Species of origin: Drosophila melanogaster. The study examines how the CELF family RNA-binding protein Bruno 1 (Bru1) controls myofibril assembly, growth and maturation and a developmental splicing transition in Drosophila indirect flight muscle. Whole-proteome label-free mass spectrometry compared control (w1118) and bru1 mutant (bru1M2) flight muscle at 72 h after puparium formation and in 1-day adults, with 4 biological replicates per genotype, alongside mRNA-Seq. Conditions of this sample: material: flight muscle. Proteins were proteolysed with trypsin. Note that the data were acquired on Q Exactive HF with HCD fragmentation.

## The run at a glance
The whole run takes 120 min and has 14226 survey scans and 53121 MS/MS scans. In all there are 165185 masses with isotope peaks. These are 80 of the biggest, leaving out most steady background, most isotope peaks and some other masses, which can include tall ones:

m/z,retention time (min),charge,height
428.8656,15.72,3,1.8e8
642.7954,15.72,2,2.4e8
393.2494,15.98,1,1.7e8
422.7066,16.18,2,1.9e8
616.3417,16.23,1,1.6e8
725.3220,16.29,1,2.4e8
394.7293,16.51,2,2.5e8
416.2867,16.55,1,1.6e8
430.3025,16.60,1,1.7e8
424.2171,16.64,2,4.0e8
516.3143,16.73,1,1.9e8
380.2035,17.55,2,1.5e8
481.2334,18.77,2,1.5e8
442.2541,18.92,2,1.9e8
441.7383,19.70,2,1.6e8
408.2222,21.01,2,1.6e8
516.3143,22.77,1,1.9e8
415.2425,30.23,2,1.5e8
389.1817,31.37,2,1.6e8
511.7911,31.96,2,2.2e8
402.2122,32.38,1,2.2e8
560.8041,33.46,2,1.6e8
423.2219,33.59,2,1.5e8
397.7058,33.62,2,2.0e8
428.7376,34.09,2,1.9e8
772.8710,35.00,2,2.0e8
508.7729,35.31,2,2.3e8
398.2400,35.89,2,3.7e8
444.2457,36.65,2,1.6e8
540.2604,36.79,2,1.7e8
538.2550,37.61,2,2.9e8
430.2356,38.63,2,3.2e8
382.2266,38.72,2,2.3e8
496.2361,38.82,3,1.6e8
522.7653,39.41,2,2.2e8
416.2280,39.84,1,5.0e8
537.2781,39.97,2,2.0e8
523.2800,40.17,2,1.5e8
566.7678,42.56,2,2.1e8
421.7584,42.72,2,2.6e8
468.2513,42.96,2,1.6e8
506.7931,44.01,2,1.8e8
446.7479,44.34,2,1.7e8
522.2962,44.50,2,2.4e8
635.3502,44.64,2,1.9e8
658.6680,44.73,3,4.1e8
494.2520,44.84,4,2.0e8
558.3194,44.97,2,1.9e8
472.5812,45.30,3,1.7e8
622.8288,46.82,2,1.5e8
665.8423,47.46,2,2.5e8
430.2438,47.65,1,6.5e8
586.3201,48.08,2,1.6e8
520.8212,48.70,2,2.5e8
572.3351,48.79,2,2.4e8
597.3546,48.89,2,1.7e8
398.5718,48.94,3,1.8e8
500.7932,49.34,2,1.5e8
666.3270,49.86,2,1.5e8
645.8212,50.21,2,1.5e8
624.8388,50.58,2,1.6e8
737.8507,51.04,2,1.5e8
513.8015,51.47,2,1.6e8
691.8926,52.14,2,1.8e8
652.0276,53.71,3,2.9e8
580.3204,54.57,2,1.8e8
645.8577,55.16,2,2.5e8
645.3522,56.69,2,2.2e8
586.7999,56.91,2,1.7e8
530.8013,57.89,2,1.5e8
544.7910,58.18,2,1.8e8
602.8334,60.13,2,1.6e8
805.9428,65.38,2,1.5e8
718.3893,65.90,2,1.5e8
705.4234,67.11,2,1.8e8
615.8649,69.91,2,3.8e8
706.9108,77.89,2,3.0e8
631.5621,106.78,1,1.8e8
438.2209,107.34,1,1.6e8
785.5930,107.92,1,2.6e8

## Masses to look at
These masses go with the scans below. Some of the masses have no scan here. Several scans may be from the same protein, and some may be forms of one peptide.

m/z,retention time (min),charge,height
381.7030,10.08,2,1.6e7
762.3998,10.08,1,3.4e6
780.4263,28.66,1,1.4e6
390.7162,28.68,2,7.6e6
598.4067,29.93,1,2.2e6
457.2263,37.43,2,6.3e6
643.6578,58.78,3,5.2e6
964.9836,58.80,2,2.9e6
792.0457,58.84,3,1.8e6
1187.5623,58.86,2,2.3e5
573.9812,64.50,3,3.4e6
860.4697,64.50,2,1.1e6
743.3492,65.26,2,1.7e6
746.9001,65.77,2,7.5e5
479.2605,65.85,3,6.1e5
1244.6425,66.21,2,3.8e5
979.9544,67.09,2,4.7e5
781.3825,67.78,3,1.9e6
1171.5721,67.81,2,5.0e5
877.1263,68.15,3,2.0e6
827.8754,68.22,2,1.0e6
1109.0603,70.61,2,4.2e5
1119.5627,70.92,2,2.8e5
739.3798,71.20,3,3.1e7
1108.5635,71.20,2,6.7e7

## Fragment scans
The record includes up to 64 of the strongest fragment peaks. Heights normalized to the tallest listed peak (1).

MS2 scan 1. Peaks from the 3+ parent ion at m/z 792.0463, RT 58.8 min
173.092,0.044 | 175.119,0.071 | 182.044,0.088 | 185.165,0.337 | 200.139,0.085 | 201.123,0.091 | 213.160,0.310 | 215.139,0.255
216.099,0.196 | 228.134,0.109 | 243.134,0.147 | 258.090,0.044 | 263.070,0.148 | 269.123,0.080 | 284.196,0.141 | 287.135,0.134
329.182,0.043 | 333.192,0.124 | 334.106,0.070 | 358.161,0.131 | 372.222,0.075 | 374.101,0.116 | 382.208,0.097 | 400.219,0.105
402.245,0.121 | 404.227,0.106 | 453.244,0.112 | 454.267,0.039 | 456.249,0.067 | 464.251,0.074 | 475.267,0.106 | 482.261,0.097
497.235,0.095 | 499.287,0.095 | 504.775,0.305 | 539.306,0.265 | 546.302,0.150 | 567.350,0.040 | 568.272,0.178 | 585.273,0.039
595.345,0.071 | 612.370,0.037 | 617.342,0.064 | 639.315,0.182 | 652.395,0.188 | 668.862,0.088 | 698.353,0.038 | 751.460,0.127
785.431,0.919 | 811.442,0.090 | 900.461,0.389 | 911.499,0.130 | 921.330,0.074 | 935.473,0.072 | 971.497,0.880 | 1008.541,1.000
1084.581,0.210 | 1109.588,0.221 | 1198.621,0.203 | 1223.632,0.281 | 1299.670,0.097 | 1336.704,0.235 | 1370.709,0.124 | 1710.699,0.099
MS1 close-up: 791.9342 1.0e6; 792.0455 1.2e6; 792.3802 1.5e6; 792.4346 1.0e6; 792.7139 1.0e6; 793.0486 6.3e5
Explained peaks:
175.12: y1
402.25: y3
539.31: y4
652.40: y5
751.46: y6
911.50: y7
456.25: y7 2+
1008.54: y8
504.78: y8 2+
1109.59: y9
1223.63: y10
1336.70: y11
668.86: y11 2+
935.47: y16 2+
243.13: b2
358.16: b3
921.33: b8-H2O
215.14: a2
329.18: int LNT
334.11: int DM(ox)A
Interpretation: IEDM(ox)ADM(ox)TVLNTPC(cam)VLHNLR - 0.99
Protein: Myosin heavy chain, muscle (Mhc, P05661)

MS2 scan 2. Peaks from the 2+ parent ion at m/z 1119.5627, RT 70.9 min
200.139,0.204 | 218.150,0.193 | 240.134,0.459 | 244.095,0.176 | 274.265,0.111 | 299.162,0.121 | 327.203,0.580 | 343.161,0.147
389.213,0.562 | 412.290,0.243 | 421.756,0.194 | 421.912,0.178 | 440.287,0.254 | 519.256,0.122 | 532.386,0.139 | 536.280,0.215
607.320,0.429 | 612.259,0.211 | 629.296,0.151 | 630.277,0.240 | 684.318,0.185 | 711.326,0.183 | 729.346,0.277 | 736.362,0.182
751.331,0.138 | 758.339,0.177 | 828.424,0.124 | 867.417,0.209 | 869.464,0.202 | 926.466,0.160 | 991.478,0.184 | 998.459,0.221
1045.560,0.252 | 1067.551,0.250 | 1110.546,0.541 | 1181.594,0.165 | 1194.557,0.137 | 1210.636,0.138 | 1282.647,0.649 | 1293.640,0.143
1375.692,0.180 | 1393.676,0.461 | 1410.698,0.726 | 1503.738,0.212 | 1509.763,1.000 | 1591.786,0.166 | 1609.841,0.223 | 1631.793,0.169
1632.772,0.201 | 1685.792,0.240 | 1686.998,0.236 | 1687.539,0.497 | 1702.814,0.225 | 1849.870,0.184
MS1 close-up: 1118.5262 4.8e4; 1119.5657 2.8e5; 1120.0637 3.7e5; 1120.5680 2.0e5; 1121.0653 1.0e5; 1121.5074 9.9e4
Explained peaks:
218.15: y2
389.21: y4
536.28: y5
607.32: y6
758.34: y7
1067.55: y10
1181.59: y11
1282.65: y12
1410.70: y13
1509.76: y14
926.47: y17 2+
630.28: b6
729.35: b7
828.42: b8
1631.79: b15
1702.81: b16
1849.87: b17
200.14: y2-H2O
519.26: y5-NH3
1393.68: y13-NH3
1591.79: y15-NH3
240.13: b3-H2O
612.26: b6-H2O
711.33: b7-H2O
1685.79: b16-NH3
1110.55: parent-H2O 2+
244.10: int DQ
327.20: int QVV
343.16: int DQV
Interpretation: GSLEDQVVQTNPVLEAFGNAK with a sodium ion in place of a proton (+21.982 Da); the site is not settled - 0.90
Protein: Myosin heavy chain, muscle (Mhc, P05661)

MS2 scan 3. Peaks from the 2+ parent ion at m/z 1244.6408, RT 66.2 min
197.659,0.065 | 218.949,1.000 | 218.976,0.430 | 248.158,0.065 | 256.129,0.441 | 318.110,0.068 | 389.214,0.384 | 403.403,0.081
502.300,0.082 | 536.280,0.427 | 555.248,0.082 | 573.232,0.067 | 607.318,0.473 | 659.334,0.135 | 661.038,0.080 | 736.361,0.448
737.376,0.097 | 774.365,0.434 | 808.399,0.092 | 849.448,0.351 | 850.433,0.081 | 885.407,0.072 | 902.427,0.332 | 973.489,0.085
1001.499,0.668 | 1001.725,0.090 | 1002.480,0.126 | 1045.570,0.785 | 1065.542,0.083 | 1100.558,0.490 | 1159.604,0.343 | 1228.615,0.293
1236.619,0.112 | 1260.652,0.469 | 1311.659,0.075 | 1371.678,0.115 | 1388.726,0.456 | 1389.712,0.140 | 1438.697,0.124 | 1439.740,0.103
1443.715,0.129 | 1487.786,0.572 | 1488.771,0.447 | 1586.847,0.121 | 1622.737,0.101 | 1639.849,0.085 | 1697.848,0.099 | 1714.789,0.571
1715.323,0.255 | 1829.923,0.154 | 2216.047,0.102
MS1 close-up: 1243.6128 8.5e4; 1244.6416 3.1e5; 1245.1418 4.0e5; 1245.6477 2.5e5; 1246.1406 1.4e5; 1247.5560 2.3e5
Relative to scan 2, the neutral mass is about 250.16 Da heavier. Shared peaks include scan 2's y4, y5 and y6.
Explained peaks:
389.21: y4
536.28: y5
607.32: y6
736.36: y7
849.45: y8
1045.57: y10
1159.60: y11
1260.65: y12
1388.73: y13
1487.79: y14
1586.85: y15
1829.92: y17
659.33: b6
774.37: b7
902.43: b8
1001.50: b9
1100.56: b10
1228.62: b11
1443.72: b13
1639.85: b15
1371.68: y13-NH3
256.13: b2-NH3
885.41: b8-NH3
1311.66: b12-H2O
973.49: a9
Interpretation: SK(cam)GSLEDQVVQTNPVLEAFGNAK - 0.65 or SKGSLE(cam)DQVVQTNPVLEAFGNAK - 0.05
Protein: Myosin heavy chain, muscle (Mhc, P05661), if the peptide is right

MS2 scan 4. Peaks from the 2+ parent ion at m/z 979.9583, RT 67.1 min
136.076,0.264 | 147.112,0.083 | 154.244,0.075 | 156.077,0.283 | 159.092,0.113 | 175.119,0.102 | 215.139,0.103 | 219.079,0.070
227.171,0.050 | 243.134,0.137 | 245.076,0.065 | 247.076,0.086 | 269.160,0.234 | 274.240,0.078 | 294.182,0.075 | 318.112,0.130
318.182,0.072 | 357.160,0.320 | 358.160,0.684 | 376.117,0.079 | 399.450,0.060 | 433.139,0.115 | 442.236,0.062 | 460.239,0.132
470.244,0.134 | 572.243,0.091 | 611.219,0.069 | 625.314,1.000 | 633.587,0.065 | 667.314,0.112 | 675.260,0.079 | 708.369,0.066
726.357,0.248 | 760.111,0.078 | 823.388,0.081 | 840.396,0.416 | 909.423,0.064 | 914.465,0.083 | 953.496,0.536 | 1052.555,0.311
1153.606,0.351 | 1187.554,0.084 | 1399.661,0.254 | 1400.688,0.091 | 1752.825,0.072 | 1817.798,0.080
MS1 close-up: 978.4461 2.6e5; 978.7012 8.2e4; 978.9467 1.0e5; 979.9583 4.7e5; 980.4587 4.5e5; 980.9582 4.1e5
Explained peaks:
156.08: y1
269.16: y2
625.31: y5
726.36: y6
840.40: y7
953.50: y8
1052.56: y9
1153.61: y10
1399.66: y12
243.13: b2
358.16: b3
675.26: b6
823.39: y7-NH3
215.14: a2
219.08: int DM-CO
245.08: int ED
247.08: int DM
318.11: int DMA
357.16: int PC(cam)V
376.12: int EDM
433.14: int DMAD
470.24: int PC(cam)VL
Interpretation: IEDMADMTVLNTPC(cam)VLH - 0.99
Protein: Myosin heavy chain, muscle (Mhc, P05661)

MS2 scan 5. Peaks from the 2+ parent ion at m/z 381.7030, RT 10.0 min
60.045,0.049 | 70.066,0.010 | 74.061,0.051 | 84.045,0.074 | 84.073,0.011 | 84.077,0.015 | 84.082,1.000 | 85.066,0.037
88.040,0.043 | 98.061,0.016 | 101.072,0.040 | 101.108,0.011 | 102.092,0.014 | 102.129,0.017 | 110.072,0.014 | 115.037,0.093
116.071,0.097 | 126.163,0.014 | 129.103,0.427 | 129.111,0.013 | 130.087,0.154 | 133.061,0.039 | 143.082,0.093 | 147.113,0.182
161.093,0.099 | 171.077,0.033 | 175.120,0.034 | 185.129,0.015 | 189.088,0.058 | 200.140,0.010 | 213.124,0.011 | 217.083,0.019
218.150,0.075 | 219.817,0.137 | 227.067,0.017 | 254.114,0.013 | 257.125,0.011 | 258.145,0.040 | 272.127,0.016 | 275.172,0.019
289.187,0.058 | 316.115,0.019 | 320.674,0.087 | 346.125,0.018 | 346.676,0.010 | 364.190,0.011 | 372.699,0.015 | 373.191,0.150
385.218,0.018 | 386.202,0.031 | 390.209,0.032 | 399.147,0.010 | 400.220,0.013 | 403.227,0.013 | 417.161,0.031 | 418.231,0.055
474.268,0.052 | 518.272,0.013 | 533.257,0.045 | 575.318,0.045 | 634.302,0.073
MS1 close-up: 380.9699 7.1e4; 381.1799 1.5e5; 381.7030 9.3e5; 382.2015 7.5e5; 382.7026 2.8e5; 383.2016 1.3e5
Explained peaks:
147.11: y1
218.15: y2
289.19: y3
418.23: y4
533.26: y5
634.30: y6
129.10: y1-H2O
130.09: y1-NH3
200.14: y2-H2O
400.22: y4-H2O
213.12: b2-NH3
101.11: a1
372.70: parent-H2O 2+
373.19: parent-NH3 2+
316.12: int DEA
346.13: int TDE
417.16: int TDEA
74.06: immonium T
84.05: immonium E-H2O
84.08: immonium K-NH3
88.04: immonium D
Interpretation: KTDEAAK - 0.99
Protein: Myosin heavy chain, muscle (Mhc, P05661)

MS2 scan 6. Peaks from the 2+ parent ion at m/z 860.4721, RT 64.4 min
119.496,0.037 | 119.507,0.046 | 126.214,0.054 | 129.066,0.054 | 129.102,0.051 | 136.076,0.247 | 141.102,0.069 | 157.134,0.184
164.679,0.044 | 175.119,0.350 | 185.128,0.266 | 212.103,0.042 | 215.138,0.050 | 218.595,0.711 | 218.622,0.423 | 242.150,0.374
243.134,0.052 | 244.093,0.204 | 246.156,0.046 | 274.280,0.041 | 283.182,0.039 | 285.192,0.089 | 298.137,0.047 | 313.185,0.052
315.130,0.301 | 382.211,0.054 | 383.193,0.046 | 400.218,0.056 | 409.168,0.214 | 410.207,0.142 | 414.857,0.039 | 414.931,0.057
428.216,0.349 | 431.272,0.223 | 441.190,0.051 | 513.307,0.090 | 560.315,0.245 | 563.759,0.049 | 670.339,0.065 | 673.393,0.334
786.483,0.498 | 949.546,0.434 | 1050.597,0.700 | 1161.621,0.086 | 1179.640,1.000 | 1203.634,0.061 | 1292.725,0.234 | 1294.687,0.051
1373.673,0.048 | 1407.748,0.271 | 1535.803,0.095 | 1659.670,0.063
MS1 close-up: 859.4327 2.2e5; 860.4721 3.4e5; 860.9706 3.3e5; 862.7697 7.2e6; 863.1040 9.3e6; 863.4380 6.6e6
Explained peaks:
175.12: y1
246.16: y2
431.27: y3
560.32: y4
673.39: y5
786.48: y6
949.55: y7
1050.60: y8
1179.64: y9
1292.73: y10
1407.75: y11
1535.80: y13
185.13: b2
242.15: b3
313.19: b4
428.22: b5
670.34: b7
1161.62: y9-H2O
410.21: b5-H2O
157.13: a2
285.19: a4
400.22: a5
129.07: int AG
215.14: int IE-CO
243.13: int IE
244.09: int GAD
315.13: int AGAD
136.08: immonium Y
Interpretation: LAGADIETYLLEK(cam)AR - 0.90
Protein: Myosin heavy chain, muscle (Mhc, P05661)

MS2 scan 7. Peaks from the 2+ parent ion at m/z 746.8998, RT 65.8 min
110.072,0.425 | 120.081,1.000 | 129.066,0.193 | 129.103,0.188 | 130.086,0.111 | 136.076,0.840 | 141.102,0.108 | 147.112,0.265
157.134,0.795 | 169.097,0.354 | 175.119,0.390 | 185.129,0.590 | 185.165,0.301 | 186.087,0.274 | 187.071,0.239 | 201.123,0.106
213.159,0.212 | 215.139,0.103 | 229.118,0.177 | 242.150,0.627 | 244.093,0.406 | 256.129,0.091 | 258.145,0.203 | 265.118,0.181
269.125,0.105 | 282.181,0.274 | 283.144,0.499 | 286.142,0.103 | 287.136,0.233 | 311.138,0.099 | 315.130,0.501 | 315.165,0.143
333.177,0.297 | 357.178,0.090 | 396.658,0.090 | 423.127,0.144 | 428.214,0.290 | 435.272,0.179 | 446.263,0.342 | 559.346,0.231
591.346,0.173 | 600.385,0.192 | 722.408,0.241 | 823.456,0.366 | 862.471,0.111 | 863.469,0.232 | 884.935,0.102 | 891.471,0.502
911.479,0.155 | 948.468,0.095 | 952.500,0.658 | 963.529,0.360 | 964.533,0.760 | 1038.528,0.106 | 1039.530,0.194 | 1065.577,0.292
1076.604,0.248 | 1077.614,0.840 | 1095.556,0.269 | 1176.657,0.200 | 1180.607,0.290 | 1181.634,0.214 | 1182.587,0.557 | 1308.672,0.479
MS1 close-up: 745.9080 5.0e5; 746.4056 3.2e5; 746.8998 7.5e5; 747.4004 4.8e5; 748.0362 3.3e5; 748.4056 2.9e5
Compared with scan 6, the neutral mass is about 227.14 Da lighter. Shared peaks include scan 6's b2, b3 and b5. Shifted by that mass: that scan's y4 to 333.18 (y2 here), y6 to 559.35 (y4 here), y7 to 722.41 (y5 here), y8 to 823.46 (y6 here), y9 to 952.50 (y7 here).
Explained peaks:
147.11: y1
333.18: y2
446.26: y3
559.35: y4
722.41: y5
823.46: y6
952.50: y7
1065.58: y8
1180.61: y9
1308.67: y11
185.13: b2
242.15: b3
428.21: b5
129.10: y1-H2O
130.09: y1-NH3
315.17: y2-H2O
157.13: a2
244.09: int GAD
315.13: int AGAD
357.18: int GADI
136.08: immonium Y
Interpretation: LAGADIETYLLE(cam)K - 0.90
Protein: Myosin heavy chain, muscle (Mhc, P05661)

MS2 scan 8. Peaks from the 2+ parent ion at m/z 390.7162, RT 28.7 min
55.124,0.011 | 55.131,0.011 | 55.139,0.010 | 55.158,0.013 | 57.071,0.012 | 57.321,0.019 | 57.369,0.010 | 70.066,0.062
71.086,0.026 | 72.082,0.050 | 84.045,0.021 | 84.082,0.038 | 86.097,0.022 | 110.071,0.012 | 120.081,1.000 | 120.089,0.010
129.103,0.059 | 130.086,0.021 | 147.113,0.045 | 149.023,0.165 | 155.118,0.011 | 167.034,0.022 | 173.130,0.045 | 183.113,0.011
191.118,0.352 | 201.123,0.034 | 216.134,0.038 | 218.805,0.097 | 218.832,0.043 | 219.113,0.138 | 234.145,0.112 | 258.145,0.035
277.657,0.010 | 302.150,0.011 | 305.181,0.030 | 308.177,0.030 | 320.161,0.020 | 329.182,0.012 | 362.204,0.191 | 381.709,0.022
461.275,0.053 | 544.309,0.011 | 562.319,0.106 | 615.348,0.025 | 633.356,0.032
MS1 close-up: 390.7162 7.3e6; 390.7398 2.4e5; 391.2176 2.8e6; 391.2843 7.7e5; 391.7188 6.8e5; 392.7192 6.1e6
Explained peaks:
147.11: y1
234.15: y2
305.18: y3
362.20: y4
461.28: y5
562.32: y6
633.36: y7
219.11: b2
320.16: b3
129.10: y1-H2O
130.09: y1-NH3
216.13: y2-H2O
544.31: y6-H2O
615.35: y7-H2O
308.18: y7-H2O 2+
302.15: b3-H2O
191.12: a2
381.71: parent-H2O 2+
173.13: int TV-CO
183.11: int TV-H2O
201.12: int TV
258.15: int TVG
329.18: int ATVG
72.08: immonium V
84.08: immonium K-NH3
120.08: immonium F
Interpretation: FATVGASK - 0.99
Protein: Myosin heavy chain, muscle (Mhc, P05661)

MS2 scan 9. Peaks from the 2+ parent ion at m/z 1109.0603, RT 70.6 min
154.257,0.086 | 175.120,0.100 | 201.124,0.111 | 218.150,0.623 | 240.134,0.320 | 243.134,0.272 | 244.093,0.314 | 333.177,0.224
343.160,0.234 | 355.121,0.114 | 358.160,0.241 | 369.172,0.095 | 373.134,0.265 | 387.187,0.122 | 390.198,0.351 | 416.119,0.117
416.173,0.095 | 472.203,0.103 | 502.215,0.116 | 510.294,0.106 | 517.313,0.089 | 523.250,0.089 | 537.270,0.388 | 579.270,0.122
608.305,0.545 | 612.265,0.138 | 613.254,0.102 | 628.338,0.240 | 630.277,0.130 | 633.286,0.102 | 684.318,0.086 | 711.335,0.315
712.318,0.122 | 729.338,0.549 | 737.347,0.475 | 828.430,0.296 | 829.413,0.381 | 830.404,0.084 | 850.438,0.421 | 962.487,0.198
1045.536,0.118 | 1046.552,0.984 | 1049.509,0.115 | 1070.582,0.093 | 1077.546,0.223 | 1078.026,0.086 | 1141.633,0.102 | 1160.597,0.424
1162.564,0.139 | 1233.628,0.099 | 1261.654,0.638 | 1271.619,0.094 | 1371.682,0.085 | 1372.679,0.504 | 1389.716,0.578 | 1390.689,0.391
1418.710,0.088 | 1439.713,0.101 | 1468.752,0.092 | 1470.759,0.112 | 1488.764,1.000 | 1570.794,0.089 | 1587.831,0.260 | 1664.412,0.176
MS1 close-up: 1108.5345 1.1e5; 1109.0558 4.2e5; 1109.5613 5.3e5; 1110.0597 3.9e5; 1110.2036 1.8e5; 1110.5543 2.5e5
Compared with scan 2, this peptide measures about 21.00 Da lighter. Recurring here: that scan's b6, b7 and y2. Shifted by that mass: scan 2's y7 to 737.35, y10 to 1046.55, y11 to 1160.60, y12 to 1261.65, y13 to 1389.72.
Explained peaks:
218.15: y2
333.18: y3
390.20: y4
537.27: y5
608.31: y6
737.35: y7
850.44: y8
1046.55: y10
1160.60: y11
1261.65: y12
1389.72: y13
1488.76: y14
1587.83: y15
387.19: b4
502.22: b5
630.28: b6
729.34: b7
201.12: y2-NH3
1371.68: y13-H2O
1372.68: y13-NH3
1470.76: y14-H2O
240.13: b3-H2O
369.17: b4-H2O
612.27: b6-H2O
613.25: b6-NH3
711.34: b7-H2O
712.32: b7-NH3
243.13: int LE
244.09: int DQ
343.16: int DQV
358.16: int LED
373.13: int EDQ
472.20: int EDQV
510.29: int PVLEA
Interpretation: GSLEDQVVQTNPVLEAFGN(deam)AK - 0.99
Protein: Myosin heavy chain, muscle (Mhc, P05661)

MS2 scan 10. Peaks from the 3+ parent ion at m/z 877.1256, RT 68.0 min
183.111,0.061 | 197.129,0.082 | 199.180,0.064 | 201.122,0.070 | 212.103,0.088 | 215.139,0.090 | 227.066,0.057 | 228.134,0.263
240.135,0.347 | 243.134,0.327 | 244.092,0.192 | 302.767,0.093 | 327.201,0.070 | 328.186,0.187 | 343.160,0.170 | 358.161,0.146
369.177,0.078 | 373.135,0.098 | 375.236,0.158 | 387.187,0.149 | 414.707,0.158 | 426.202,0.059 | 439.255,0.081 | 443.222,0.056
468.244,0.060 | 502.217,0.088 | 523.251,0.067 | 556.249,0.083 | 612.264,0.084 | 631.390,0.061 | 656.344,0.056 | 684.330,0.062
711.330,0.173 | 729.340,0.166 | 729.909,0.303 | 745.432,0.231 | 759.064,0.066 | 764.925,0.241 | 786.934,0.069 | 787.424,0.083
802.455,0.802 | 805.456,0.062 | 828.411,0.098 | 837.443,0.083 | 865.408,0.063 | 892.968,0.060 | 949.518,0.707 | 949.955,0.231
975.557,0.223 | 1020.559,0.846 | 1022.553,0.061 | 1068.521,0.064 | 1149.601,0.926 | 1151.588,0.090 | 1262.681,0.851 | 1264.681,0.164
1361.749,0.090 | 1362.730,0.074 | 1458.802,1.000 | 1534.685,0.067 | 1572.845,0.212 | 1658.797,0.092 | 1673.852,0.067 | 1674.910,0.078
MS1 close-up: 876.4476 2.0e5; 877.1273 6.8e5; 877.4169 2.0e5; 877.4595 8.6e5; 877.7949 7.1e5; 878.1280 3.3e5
Compared with scan 2, the neutral mass is about 391.24 Da heavier. Recurring here: scan 2's b7 and b8. Moved by the same mass: that scan's y7 to 1149.60 (y10 here), y10 to 1458.80 (y13 here), y11 to 1572.85 (y14 here).
Explained peaks:
375.24: y3
631.39: y5
745.43: y6
802.46: y7
949.52: y8
1020.56: y9
1149.60: y10
1262.68: y11
1361.75: y12
1458.80: y13
729.91: y13 2+
1572.85: y14
786.93: y14 2+
837.44: y15 2+
387.19: b4
502.22: b5
729.34: b7
828.41: b8
892.97: y16-NH3 2+
240.14: b3-H2O
369.18: b4-H2O
612.26: b6-H2O
711.33: b7-H2O
183.11: int SL-H2O
197.13: int PV
201.12: int SL
212.10: int NP
215.14: int LE-CO
228.13: int QV
243.13: int LE
244.09: int DQ
327.20: int QVV
343.16: int DQV
358.16: int LED
373.14: int EDQ
439.26: int PVLE
443.22: int VQTN
Interpretation: GSLEDQVVQTNPVLEAFGNAK(cam)TVR - 0.75
Protein: Myosin heavy chain, muscle (Mhc, P05661), if the peptide is right

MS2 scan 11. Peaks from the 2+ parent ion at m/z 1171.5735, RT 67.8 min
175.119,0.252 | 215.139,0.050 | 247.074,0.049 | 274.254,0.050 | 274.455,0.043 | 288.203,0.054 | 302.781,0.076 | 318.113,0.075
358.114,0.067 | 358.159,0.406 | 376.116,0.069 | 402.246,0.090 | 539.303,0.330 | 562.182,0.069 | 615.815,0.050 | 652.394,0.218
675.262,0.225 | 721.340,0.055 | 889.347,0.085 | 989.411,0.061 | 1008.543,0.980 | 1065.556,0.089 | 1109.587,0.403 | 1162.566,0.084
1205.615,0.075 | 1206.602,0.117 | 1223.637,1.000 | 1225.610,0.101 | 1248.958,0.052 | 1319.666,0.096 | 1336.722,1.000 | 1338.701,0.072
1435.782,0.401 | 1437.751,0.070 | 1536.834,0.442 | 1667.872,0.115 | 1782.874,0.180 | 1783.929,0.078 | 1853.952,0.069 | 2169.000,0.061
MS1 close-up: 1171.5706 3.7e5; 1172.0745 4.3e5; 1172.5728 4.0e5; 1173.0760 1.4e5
Against scan 1, the neutral mass is about 31.98 Da lighter. Shared peaks include scan 1's y1, y3, y4, y5, y8, y9, y10 and y11.
Explained peaks:
175.12: y1
288.20: y2
402.25: y3
539.30: y4
652.39: y5
1008.54: y8
1109.59: y9
1223.64: y10
1336.72: y11
1435.78: y12
1536.83: y13
1667.87: y14
1782.87: y15
1853.95: y16
358.16: b3
675.26: b6
1205.62: y10-H2O
1206.60: y10-NH3
1319.67: y11-NH3
889.35: b8-H2O
215.14: a2
1162.57: parent-H2O 2+
247.07: int DM
318.11: int DMA
376.12: int EDM
721.34: int PC(cam)VLHN
Interpretation: IEDMADMTVLNTPC(cam)VLHNLR - 0.99
Protein: Myosin heavy chain, muscle (Mhc, P05661)

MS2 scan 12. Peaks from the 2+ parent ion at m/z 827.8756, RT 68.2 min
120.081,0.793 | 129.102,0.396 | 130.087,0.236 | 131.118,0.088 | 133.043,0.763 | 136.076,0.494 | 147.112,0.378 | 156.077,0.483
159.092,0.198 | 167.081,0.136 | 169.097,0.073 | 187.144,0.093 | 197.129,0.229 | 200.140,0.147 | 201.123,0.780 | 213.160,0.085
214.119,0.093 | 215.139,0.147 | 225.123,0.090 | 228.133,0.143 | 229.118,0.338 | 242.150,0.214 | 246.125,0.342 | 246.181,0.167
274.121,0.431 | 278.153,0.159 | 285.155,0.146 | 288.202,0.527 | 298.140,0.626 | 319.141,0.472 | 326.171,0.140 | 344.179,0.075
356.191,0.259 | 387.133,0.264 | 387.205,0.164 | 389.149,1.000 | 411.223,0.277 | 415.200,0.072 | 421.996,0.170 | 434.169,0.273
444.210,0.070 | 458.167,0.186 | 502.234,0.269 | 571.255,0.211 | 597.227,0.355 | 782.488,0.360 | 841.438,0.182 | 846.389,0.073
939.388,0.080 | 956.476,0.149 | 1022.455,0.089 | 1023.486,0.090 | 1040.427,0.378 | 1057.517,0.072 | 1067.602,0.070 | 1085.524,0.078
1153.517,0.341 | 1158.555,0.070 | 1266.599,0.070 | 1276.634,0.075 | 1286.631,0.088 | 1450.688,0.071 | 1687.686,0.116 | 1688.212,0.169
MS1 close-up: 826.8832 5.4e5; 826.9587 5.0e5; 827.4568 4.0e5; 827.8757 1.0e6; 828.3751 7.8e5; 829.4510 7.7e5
Explained peaks:
156.08: y1
319.14: y2
434.17: y3
597.23: y4
939.39: y7
1040.43: y8
1153.52: y9
1266.60: y10
229.12: b2
389.15: b3
502.23: b4
201.12: a2
387.21: int IC(cam)L
444.21: int LTDN
133.04: immonium C(cam)
136.08: immonium Y
Interpretation: DIC(cam)LLTDNIYDYH - 0.99
Protein: Myosin heavy chain, muscle (Mhc, P05661)

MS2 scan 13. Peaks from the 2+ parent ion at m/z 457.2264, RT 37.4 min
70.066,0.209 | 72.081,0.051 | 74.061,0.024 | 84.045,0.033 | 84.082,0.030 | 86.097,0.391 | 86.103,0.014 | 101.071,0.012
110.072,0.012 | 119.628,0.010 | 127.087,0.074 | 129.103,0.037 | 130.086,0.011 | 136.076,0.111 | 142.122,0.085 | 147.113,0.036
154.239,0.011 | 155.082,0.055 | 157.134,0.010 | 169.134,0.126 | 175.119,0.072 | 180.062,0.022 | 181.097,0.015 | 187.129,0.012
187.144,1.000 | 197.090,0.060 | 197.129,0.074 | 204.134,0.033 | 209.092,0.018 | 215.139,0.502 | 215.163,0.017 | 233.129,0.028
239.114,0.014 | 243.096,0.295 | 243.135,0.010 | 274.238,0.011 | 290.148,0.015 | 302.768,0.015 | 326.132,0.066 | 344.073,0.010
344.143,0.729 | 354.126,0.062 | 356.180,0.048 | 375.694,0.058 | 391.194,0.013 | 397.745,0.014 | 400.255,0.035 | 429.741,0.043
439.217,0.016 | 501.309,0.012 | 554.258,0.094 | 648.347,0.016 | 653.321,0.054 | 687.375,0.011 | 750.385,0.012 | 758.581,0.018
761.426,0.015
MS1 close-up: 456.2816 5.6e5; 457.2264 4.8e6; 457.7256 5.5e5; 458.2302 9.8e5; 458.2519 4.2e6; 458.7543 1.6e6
Explained peaks:
175.12: y1
290.15: y2
391.19: y3
554.26: y4
653.32: y5
750.39: y6
375.69: y6 2+
233.13: a2
70.07: immonium P
72.08: immonium V
74.06: immonium T
136.08: immonium Y
Interpretation: YPVYTN(deam)R - 0.90
Protein: Myosin heavy chain, muscle (Mhc, P05661)

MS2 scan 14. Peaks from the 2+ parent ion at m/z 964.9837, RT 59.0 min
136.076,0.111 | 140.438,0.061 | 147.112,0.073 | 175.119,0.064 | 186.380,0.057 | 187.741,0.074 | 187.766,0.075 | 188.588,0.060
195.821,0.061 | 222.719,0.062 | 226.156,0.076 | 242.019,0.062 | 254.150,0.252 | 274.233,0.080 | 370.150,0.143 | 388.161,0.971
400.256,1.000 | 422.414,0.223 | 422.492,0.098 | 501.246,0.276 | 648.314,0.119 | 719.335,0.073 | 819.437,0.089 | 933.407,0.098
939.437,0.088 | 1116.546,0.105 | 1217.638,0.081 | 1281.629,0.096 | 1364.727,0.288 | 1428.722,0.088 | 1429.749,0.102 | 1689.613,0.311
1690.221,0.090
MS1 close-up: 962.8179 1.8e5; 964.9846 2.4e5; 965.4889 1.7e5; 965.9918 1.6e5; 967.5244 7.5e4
Explained peaks:
147.11: y1
400.26: y4
1428.72: y13
388.16: b3
501.25: b4
648.31: b5
939.44: b7
1364.73: y13-CH4SO
370.15: b3-H2O
254.15: int VPG
136.08: immonium Y
Interpretation: SYHIFYQIM(ox)SGSVPGVK - 0.90
Protein: Myosin heavy chain, muscle (Mhc, P05661)

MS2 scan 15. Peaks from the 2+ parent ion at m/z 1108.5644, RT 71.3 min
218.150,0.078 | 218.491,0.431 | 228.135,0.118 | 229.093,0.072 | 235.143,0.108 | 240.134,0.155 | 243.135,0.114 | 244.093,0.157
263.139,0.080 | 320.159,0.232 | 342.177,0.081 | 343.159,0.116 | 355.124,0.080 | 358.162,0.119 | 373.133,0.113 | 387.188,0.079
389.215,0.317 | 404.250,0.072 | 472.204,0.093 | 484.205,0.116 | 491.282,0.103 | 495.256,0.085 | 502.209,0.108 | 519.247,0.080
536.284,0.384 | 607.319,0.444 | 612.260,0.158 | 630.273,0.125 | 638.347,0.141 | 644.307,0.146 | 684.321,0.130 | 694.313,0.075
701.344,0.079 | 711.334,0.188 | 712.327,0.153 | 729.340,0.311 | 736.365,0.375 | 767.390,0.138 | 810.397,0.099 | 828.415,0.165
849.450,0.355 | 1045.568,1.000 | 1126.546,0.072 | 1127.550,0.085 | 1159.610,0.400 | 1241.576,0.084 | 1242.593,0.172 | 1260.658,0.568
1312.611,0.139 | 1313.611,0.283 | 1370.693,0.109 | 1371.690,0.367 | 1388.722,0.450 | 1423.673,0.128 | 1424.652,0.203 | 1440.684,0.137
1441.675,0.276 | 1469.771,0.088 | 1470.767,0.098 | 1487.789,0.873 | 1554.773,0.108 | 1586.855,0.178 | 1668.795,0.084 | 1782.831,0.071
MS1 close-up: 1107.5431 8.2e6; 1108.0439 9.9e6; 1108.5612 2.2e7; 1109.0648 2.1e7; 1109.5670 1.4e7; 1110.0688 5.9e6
Relative to scan 9, this peptide measures about 0.99 Da lighter. The peaks in common include that scan's b4, b5, b6, b7 and y2. Moved by the same mass: that scan's y4 to 389.22, y5 to 536.28, y6 to 607.32, y7 to 736.37, y8 to 849.45.
Explained peaks:
218.15: y2
389.22: y4
536.28: y5
607.32: y6
736.37: y7
849.45: y8
1045.57: y10
1159.61: y11
1260.66: y12
1388.72: y13
1487.79: y14
1586.86: y15
387.19: b4
502.21: b5
630.27: b6
729.34: b7
828.42: b8
1371.69: y13-NH3
1469.77: y14-H2O
1470.77: y14-NH3
240.13: b3-H2O
484.21: b5-H2O
612.26: b6-H2O
711.33: b7-H2O
810.40: b8-H2O
701.34: a7
228.14: int QV
243.14: int LE
244.09: int DQ
343.16: int DQV
355.12: int EDQ-H2O
358.16: int LED
373.13: int EDQ
472.20: int EDQV
Interpretation: GSLEDQVVQTNPVLEAFGNAK - 0.99
Protein: Myosin heavy chain, muscle (Mhc, P05661)
Probable co-eluting peptide: VYGLNNIQADEMVEFSSGLK (2+, m/z 1107.54): b2 263.14, b3 320.16, y4 404.25, y5 491.28, y6 638.35, y7 767.39, y10 1126.55, y11 1241.58, y12 1312.61

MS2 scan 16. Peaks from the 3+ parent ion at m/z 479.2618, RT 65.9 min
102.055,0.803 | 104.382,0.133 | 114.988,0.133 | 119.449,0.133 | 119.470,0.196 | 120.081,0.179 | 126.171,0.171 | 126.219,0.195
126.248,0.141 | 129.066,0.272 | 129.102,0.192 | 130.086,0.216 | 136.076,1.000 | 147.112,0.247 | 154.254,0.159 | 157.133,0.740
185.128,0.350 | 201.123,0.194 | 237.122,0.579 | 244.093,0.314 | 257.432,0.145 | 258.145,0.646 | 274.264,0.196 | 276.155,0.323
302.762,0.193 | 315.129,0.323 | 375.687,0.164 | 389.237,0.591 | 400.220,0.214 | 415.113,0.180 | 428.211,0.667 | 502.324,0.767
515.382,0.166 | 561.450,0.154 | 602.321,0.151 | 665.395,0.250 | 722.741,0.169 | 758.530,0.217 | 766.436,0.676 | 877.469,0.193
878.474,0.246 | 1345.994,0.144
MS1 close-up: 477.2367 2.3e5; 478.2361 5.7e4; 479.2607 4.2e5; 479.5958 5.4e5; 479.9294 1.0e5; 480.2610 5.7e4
Relative to scan 7, the neutral mass is about 57.02 Da lighter. The peaks in common include scan 7's b2, b5 and y1. Moved by the same mass: that scan's y2 to 276.16, y3 to 389.24, y4 to 502.32, y5 to 665.40, y6 to 766.44.
Explained peaks:
147.11: y1
276.16: y2
389.24: y3
502.32: y4
665.40: y5
766.44: y6
185.13: b2
428.21: b5
129.10: y1-H2O
130.09: y1-NH3
258.15: y2-H2O
877.47: y7-H2O
157.13: a2
400.22: a5
129.07: int AG
244.09: int GAD
315.13: int AGAD
102.06: immonium E
136.08: immonium Y
Interpretation: LAGADIETYLLEK - 0.99
Protein: Myosin heavy chain, muscle (Mhc, P05661)

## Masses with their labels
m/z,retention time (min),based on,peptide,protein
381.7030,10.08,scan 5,KTDEAAK,Mhc
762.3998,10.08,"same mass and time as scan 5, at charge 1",KTDEAAK,Mhc
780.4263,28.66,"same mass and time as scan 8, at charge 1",FATVGASK,Mhc
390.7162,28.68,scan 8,FATVGASK,Mhc
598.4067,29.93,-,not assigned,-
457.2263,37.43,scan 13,YPVYTN(deam)R,Mhc
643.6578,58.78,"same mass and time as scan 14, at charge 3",SYHIFYQIM(ox)SGSVPGVK,Mhc
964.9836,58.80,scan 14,SYHIFYQIM(ox)SGSVPGVK,Mhc
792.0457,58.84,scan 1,IEDM(ox)ADM(ox)TVLNTPC(cam)VLHNLR,Mhc
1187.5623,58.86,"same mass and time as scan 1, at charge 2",IEDM(ox)ADM(ox)TVLNTPC(cam)VLHNLR,Mhc
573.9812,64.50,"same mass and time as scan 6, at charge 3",LAGADIETYLLEK(cam)AR,Mhc
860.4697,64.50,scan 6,LAGADIETYLLEK(cam)AR,Mhc
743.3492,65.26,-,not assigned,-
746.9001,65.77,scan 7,LAGADIETYLLE(cam)K,Mhc
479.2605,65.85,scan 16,LAGADIETYLLEK,Mhc
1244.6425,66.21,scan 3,SK(cam)GSLEDQVVQTNPVLEAFGNAK (uncertain),"Mhc, if the peptide is right"
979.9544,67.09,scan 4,IEDMADMTVLNTPC(cam)VLH,Mhc
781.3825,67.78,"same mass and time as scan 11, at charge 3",IEDMADMTVLNTPC(cam)VLHNLR,Mhc
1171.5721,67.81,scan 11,IEDMADMTVLNTPC(cam)VLHNLR,Mhc
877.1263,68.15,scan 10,GSLEDQVVQTNPVLEAFGNAK(cam)TVR (uncertain),"Mhc, if the peptide is right"
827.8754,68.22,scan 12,DIC(cam)LLTDNIYDYH,Mhc
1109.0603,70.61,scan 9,GSLEDQVVQTNPVLEAFGN(deam)AK,Mhc
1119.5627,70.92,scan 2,"GSLEDQVVQTNPVLEAFGNAK, carrying a sodium ion in place of a proton (+21.982 Da) at an undetermined site",Mhc
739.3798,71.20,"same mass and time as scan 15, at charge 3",GSLEDQVVQTNPVLEAFGNAK,Mhc
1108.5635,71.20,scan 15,GSLEDQVVQTNPVLEAFGNAK,Mhc

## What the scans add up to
- Scans 1, 2, 4, 5, 6, 7, 8, 9, 11, 12, 13, 14, 15 and 16: 10 peptides of Myosin heavy chain, muscle (Mhc, P05661). These scans cover residues 88-107, 132-138, 196-210, 213-233, 257-271 and 281-310 of its 1962 residues. Scans 3 and 10 may belong here too.